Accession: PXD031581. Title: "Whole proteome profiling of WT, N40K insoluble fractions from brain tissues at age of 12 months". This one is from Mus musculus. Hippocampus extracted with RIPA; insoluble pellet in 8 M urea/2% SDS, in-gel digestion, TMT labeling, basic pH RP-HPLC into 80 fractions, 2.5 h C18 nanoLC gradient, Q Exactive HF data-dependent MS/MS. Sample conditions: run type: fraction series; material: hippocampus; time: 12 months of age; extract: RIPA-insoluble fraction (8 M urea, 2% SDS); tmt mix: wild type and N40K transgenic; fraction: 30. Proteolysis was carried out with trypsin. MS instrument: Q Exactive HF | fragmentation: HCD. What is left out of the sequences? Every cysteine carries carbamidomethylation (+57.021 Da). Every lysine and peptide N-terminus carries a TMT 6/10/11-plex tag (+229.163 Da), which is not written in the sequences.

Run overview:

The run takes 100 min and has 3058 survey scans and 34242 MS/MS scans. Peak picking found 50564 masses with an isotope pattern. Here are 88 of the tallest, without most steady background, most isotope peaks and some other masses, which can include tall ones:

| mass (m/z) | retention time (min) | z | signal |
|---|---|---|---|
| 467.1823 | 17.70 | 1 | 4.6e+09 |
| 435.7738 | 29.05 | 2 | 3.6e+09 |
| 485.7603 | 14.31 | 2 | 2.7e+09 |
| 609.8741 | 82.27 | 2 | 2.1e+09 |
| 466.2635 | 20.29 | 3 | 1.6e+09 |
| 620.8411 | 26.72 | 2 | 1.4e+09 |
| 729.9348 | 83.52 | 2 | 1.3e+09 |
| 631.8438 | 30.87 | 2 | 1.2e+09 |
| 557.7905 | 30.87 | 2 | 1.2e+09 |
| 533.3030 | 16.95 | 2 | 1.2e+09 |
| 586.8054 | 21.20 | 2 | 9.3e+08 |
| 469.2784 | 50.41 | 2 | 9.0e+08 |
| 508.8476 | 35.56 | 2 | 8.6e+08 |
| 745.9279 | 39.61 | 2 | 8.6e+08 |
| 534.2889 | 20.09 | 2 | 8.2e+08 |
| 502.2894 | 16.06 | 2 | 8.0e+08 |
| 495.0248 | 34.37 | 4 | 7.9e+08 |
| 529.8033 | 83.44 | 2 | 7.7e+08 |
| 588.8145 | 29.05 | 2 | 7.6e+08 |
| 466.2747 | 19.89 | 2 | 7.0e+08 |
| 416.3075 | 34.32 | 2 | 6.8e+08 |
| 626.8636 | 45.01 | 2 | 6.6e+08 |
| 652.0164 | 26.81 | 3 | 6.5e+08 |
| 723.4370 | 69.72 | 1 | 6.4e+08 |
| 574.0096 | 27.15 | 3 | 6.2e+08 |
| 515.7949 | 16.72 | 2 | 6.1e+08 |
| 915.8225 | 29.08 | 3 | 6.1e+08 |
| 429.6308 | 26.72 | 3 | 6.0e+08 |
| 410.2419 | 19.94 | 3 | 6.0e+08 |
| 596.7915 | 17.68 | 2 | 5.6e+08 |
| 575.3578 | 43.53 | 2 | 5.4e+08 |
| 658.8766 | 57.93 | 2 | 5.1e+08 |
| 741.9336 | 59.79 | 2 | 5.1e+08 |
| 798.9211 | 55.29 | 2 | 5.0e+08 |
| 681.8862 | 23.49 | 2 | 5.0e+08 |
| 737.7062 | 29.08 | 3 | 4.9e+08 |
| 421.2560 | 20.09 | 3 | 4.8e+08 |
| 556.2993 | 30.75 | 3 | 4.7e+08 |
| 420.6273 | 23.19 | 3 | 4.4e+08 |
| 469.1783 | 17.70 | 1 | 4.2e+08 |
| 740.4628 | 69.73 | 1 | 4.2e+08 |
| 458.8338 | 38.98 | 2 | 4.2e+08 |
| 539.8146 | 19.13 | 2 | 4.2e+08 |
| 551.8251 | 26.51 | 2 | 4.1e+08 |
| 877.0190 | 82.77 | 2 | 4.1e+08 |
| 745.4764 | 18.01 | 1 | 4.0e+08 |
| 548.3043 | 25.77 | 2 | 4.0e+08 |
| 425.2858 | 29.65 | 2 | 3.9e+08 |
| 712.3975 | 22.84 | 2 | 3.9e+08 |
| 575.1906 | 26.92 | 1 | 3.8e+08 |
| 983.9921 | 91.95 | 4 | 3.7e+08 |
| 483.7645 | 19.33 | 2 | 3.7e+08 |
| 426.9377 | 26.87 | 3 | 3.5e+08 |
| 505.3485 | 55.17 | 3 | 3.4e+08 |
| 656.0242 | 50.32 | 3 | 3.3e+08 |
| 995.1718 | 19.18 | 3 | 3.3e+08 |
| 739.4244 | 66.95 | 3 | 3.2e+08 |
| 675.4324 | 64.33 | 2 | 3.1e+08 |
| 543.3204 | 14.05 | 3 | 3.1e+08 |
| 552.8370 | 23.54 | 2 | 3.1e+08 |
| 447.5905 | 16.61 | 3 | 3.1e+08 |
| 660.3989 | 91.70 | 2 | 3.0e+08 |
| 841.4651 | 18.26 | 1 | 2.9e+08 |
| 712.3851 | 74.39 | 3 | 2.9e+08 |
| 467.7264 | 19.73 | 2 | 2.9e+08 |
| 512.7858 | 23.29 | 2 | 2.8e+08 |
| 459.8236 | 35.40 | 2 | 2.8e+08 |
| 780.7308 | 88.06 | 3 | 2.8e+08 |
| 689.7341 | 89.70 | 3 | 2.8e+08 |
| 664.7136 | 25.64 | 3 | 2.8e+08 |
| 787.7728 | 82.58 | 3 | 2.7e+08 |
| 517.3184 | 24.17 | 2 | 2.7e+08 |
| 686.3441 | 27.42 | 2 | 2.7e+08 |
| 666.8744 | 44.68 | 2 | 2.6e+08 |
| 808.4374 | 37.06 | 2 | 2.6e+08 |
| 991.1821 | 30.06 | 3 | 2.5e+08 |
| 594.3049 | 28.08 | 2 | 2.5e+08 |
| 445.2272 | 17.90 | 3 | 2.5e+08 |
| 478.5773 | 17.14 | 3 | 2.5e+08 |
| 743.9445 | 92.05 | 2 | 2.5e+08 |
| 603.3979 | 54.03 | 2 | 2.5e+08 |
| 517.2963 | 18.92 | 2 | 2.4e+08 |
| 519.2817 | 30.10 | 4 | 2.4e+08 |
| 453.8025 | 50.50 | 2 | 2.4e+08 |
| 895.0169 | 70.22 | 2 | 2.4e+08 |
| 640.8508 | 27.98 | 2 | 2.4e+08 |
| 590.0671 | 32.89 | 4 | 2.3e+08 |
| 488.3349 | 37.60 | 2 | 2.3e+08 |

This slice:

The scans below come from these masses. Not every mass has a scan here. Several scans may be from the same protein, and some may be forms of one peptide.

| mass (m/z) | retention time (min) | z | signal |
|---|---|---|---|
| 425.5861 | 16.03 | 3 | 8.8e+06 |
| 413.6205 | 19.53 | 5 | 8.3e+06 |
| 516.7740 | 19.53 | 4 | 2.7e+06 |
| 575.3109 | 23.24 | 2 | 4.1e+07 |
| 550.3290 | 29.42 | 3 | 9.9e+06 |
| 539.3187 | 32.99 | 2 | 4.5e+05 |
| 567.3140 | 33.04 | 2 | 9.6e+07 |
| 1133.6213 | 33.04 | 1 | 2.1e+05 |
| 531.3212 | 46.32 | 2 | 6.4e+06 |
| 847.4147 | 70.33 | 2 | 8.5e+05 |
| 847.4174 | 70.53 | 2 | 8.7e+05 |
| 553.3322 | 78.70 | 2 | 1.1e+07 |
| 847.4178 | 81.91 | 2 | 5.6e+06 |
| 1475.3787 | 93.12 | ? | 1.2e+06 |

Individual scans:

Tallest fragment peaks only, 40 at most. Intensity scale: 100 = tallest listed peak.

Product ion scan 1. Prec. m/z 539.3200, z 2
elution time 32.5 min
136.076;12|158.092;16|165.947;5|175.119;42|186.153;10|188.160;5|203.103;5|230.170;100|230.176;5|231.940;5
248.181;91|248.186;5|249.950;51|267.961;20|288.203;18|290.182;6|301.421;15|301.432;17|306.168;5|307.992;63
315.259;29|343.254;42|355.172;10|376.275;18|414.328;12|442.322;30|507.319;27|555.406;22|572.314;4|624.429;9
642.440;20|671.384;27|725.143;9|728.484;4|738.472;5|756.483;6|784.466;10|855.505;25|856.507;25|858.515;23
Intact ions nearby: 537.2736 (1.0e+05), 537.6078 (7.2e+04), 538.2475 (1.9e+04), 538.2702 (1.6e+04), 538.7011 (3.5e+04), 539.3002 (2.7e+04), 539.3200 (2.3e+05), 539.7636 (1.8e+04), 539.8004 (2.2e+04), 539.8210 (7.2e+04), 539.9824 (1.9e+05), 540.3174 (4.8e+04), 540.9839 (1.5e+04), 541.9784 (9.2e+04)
Annotation: y1 at 175.12; b1 at 343.25; b2 at 442.32; b3 at 555.41; b4 at 642.44; b5 at 756.48; y1-NH3 at 158.09; y5-CH4SO at 572.31; y6-CH4SO at 671.38; b4-H2O at 624.43; b5-H2O at 738.47; a1 at 315.26; a2 at 414.33; a5 at 728.48; prec-CH4SO++ at 507.32; intact tag at 230.17
Assignment: IVLSNM[+15.9949]R - very strong
Protein: IQ motif and SEC7 domain-containing protein 1 (Iqsec1, Q8R0S2)

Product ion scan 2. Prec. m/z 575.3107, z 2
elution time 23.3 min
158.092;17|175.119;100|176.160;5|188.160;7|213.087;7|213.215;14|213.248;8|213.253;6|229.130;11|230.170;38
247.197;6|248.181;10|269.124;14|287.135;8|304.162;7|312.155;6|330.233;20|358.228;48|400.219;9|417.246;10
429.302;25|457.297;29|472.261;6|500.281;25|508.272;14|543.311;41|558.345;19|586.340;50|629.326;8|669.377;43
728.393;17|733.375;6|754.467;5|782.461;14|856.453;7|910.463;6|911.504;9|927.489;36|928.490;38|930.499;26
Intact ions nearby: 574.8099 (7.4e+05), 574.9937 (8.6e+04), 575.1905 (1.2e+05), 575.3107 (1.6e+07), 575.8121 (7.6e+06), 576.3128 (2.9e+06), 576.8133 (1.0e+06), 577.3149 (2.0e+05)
Annotation: y1 at 175.12; y2 at 304.16; y3 at 417.25; b1 at 358.23; b2 at 457.30; b3 at 586.34; b4 at 733.38; y1-NH3 at 158.09; y2-NH3 at 287.14; y3-NH3 at 400.22; y4-CH4SO at 500.28; y5-CH4SO at 629.33; y6-CH4SO at 728.39; b4-CH4SO at 669.38; b5-CH4SO at 782.46; b6-CH4SO at 911.50; a1 at 330.23; a2 at 429.30; a3 at 558.35; prec-CH4SO++ at 543.31; intact tag at 230.17
Assignment: QVEM[+15.9949]LER - very strong
Protein: IQ motif and SEC7 domain-containing protein 1 (Iqsec1, Q8R0S2)

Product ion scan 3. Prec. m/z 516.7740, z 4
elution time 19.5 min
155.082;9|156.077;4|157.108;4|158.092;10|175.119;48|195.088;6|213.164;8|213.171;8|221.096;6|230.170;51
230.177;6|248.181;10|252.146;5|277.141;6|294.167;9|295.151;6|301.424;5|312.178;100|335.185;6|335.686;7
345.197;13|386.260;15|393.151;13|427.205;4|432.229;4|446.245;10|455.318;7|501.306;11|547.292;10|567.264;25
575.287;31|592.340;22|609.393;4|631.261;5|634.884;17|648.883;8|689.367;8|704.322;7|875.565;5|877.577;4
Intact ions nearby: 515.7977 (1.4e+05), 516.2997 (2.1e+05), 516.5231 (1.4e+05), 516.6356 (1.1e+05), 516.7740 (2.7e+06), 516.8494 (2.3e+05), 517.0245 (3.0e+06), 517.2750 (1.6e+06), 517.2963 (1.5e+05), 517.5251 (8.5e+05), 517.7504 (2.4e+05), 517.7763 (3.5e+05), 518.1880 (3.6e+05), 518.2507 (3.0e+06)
Annotation: y1 at 175.12; y2 at 312.18; y3 at 427.21; y5 at 631.26; b1 at 345.20; b2 at 446.25; b3 at 575.29; b7++ at 592.34; b8++ at 648.88; y1-H2O at 157.11; y1-NH3 at 158.09; y2-H2O at 294.17; y2-NH3 at 295.15; y5-CH4SO at 567.26; y6-CH4SO at 704.32; a3 at 547.29; int(PG) at 155.08; int(HG) at 195.09; int(PK) at 455.32; int(PKPG) at 609.39; intact tag at 230.17
Assignment: DTEPKPGLHGM[+15.9949]DHR - very strong
Protein: IQ motif and SEC7 domain-containing protein 1 (Iqsec1, Q8R0S2)

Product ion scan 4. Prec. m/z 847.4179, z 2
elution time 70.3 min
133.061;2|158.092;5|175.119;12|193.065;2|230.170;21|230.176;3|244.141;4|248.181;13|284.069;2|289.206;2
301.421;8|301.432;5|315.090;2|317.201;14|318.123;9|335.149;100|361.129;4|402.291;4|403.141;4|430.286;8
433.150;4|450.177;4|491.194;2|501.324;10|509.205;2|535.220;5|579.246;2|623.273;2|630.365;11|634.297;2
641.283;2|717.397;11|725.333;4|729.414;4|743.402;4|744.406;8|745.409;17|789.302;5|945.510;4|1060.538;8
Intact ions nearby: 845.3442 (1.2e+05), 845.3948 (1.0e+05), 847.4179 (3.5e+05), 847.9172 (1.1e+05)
Annotation: y1 at 175.12; y2 at 335.15; y3 at 450.18; y5 at 634.30; b1 at 317.20; b2 at 430.29; b3 at 501.32; b4 at 630.37; b5 at 717.40; b7 at 945.51; b8 at 1060.54; y1-NH3 at 158.09; y2-NH3 at 318.12; y3-NH3 at 433.15; a1 at 289.21; a2 at 402.29; intact tag at 230.17
Assignment: SLAESIDDALN[+0.9840]CR - strong
Protein: IQ motif and SEC7 domain-containing protein 1 (Iqsec1, Q8R0S2)

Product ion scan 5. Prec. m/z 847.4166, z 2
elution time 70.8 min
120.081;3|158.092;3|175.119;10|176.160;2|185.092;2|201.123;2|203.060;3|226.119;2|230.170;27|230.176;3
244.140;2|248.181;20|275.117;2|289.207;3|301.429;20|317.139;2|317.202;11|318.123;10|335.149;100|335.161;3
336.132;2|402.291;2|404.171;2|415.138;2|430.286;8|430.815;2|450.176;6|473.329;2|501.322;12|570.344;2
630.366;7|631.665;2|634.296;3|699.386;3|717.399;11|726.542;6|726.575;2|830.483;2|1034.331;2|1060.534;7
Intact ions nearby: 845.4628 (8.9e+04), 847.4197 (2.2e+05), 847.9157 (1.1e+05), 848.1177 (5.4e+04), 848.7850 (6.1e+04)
The same precursor as scan 4. Shared peaks include that scan's b3, b4, b5, b8, y1, y2, y3 and y5.
Annotation: y1 at 175.12; y2 at 335.15; y3 at 450.18; y5 at 634.30; b1 at 317.20; b2 at 430.29; b3 at 501.32; b4 at 630.37; b5 at 717.40; b6 at 830.48; b8 at 1060.53; y1-NH3 at 158.09; y2-H2O at 317.14; y2-NH3 at 318.12; b5-H2O at 699.39; a1 at 289.21; a2 at 402.29; a3 at 473.33; int(SI) at 201.12; intact tag at 230.17
Assignment: SLAESIDDALN[+0.9840]CR - strong
Protein: IQ motif and SEC7 domain-containing protein 1 (Iqsec1, Q8R0S2)

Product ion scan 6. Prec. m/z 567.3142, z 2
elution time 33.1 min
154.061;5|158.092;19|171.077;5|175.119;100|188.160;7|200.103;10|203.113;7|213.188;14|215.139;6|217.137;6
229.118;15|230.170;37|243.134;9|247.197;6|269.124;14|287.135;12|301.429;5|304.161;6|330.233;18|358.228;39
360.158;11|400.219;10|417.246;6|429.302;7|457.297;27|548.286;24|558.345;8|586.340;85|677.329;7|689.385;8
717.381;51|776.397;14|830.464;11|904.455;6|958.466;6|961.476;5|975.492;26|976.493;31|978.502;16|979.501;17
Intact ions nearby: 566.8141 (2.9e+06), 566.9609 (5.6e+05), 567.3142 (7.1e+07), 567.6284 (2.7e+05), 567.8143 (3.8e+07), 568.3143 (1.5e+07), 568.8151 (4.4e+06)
Against scan 2, the neutral mass is about 15.99 Da lighter. The peaks in common include that scan's b1, b2, b3, y1, y2 and y3. Shifted by that mass: that scan's b4 to 717.38.
Annotation: y1 at 175.12; y2 at 304.16; y3 at 417.25; y4 at 548.29; y5 at 677.33; y6 at 776.40; b1 at 358.23; b2 at 457.30; b3 at 586.34; b4 at 717.38; b5 at 830.46; y1-NH3 at 158.09; y2-NH3 at 287.14; y3-NH3 at 400.22; a1 at 330.23; a2 at 429.30; a3 at 558.35; a4 at 689.39; int(LE-CO) at 215.14; int(VE) at 229.12; int(LE) at 243.13; int(VEM) at 360.16; intact tag at 230.17
Assignment: QVEMLER - very strong
Protein: IQ motif and SEC7 domain-containing protein 1 (Iqsec1, Q8R0S2)

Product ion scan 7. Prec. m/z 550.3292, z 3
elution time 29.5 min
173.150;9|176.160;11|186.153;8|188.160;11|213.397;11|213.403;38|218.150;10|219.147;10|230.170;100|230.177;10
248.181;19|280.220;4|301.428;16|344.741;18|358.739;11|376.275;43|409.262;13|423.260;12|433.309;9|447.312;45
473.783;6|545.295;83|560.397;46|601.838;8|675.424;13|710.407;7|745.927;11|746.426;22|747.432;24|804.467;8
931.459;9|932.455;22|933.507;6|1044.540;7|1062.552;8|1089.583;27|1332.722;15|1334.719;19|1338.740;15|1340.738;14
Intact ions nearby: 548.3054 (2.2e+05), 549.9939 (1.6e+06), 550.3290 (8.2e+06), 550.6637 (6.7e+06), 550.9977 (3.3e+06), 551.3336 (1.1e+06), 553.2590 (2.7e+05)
Annotation: y1 at 376.28; y2 at 447.31; y3 at 560.40; y4 at 675.42; y5 at 804.47; y6 at 933.51; y7 at 1062.55; b2++ at 358.74; b3++ at 423.26; b5 at 1089.58; b5++ at 545.30; b6++ at 601.84; y7-H2O at 1044.54; intact tag at 230.17
Assignment: KEEEDLAK - very strong
Protein: Signal transducing adapter molecule 1 (Stam, P70297)

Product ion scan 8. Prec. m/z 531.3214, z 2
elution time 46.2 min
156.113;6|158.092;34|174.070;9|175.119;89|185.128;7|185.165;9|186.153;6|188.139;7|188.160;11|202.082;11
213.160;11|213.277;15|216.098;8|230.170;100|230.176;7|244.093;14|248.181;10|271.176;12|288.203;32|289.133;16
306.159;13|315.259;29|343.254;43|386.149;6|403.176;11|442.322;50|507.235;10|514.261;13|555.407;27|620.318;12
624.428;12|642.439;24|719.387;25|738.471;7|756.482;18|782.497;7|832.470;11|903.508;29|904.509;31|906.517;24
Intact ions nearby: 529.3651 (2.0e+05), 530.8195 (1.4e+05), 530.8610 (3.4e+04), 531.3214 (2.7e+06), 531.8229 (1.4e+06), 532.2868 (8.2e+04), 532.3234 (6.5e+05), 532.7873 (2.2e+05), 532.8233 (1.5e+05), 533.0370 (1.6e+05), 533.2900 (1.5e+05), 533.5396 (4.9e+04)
Against scan 1, the neutral mass is about 16.00 Da lighter. The peaks in common include that scan's b1, b2, b3, b4, b5 and y1.
Annotation: y1 at 175.12; y2 at 306.16; y4 at 507.24; y5 at 620.32; y6 at 719.39; b1 at 343.25; b2 at 442.32; b3 at 555.41; b4 at 642.44; b5 at 756.48; y1-NH3 at 158.09; y2-NH3 at 289.13; y3-NH3 at 403.18; b4-H2O at 624.43; b5-H2O at 738.47; a1 at 315.26; int(VL-CO) at 185.17; int(SN) at 202.08; int(VL) at 213.16; intact tag at 230.17
Assignment: IVLSNMR - very strong
Protein: IQ motif and SEC7 domain-containing protein 1 (Iqsec1, Q8R0S2)

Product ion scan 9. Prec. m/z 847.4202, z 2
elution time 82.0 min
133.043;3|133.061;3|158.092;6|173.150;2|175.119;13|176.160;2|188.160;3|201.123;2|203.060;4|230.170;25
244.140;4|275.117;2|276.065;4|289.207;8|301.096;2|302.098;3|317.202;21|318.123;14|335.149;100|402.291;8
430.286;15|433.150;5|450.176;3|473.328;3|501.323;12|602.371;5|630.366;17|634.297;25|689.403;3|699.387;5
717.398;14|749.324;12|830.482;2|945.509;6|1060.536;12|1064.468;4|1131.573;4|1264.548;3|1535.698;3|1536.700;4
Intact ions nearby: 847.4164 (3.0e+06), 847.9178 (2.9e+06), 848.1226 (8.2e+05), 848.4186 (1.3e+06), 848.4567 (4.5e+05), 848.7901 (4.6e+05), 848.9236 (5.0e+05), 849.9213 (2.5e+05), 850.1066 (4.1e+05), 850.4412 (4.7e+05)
Same precursor as scan 4, but 12 min later. Shared peaks include that scan's b4, b5, b7, b8, y1, y2, y3 and y5.
Annotation: y1 at 175.12; y2 at 335.15; y3 at 450.18; y5 at 634.30; y6 at 749.32; y9 at 1064.47; y11 at 1264.55; b1 at 317.20; b2 at 430.29; b3 at 501.32; b4 at 630.37; b5 at 717.40; b6 at 830.48; b7 at 945.51; b8 at 1060.54; b9 at 1131.57; y1-NH3 at 158.09; y2-NH3 at 318.12; y3-NH3 at 433.15; b5-H2O at 699.39; a1 at 289.21; a2 at 402.29; a3 at 473.33; a4 at 602.37; a5 at 689.40; int(SI) at 201.12; int(N[+0.9840]C) at 276.07; int(DDA) at 302.10; C(cam) immonium at 133.04; intact tag at 230.17
Assignment: SLAESIDDALN[+0.9840]CR - very strong
Protein: IQ motif and SEC7 domain-containing protein 1 (Iqsec1, Q8R0S2)

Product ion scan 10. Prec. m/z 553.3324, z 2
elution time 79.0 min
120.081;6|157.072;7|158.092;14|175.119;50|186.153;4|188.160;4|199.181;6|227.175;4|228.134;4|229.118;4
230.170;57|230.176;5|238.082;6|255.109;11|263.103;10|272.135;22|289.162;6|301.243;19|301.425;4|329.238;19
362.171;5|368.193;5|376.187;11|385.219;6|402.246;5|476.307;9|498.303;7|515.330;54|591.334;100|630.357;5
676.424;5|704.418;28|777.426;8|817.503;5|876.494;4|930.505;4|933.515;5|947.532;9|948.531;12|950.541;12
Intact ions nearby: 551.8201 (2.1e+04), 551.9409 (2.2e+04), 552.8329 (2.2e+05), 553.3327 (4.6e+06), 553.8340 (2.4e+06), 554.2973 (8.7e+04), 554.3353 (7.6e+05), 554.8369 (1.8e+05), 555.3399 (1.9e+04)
Annotation: y1 at 175.12; y2 at 289.16; y3 at 402.25; y4 at 515.33; y5 at 630.36; y6 at 777.43; b1 at 329.24; b2 at 476.31; b3 at 591.33; b4 at 704.42; b5 at 817.50; y1-NH3 at 158.09; y2-NH3 at 272.14; y3-NH3 at 385.22; y4-NH3 at 498.30; a1 at 301.24; a4 at 676.42; int(LL-CO) at 199.18; int(LL) at 227.18; int(LN) at 228.13; int(DL) at 229.12; int(FD) at 263.10; int(FDL) at 376.19; F immonium at 120.08; intact tag at 230.17
Assignment: VFDLLNR - very strong
Protein: Kinesin-like protein KIF2A (Kif2a, P28740)

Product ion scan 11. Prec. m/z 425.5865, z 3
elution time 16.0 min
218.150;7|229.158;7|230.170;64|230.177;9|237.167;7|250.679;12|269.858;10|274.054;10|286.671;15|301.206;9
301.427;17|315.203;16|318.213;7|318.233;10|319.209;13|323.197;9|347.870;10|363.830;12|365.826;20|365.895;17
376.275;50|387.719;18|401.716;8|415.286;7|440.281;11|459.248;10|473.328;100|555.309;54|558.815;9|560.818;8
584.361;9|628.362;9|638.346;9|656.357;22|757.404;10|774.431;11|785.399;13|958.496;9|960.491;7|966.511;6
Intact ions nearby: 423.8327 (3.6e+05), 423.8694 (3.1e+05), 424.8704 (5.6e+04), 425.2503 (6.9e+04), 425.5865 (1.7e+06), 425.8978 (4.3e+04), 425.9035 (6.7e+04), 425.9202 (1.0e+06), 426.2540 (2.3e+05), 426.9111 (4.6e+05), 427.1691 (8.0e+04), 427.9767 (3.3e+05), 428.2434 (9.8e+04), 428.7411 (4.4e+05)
Annotation: y1 at 376.28; y2 at 473.33; y2++ at 237.17; b1 at 301.21; b2++ at 229.16; b3++ at 286.67; b5++ at 401.72; y3-H2O at 584.36; b2-NH3 at 440.28; b3-NH3 at 555.31; b4-NH3 at 656.36; b5-NH3 at 785.40; intact tag at 230.17
Assignment: ARDTEPK - very strong
Protein: IQ motif and SEC7 domain-containing protein 1 (Iqsec1, Q8R0S2)

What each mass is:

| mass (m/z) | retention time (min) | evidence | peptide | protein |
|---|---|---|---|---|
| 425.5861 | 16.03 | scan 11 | ARDTEPK | Iqsec1 |
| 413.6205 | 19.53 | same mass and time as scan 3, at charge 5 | DTEPKPGLHGM[+15.9949]DHR | Iqsec1 |
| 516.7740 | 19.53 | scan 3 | DTEPKPGLHGM[+15.9949]DHR | Iqsec1 |
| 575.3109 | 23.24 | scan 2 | QVEM[+15.9949]LER | Iqsec1 |
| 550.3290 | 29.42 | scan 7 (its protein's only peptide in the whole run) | KEEEDLAK | Stam (rests on one peptide) |
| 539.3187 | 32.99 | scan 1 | IVLSNM[+15.9949]R | Iqsec1 |
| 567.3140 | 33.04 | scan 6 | QVEMLER | Iqsec1 |
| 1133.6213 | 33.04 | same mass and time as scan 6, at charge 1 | QVEMLER | Iqsec1 |
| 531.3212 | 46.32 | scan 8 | IVLSNMR | Iqsec1 |
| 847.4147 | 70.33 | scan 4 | SLAESIDDALN[+0.9840]CR | Iqsec1 |
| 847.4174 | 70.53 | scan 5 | SLAESIDDALN[+0.9840]CR | Iqsec1 |
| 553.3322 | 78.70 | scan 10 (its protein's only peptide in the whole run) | VFDLLNR | Kif2a (rests on one peptide) |
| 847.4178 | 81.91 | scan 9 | SLAESIDDALN[+0.9840]CR | Iqsec1 |
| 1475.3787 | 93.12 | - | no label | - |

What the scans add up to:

- Scans 1, 2, 3, 4, 5, 6, 8, 9 and 11: 5 peptides of IQ motif and SEC7 domain-containing protein 1 (Iqsec1, Q8R0S2). These scans cover residues 119-125, 169-175, 247-259 and 274-289 of its 961 residues.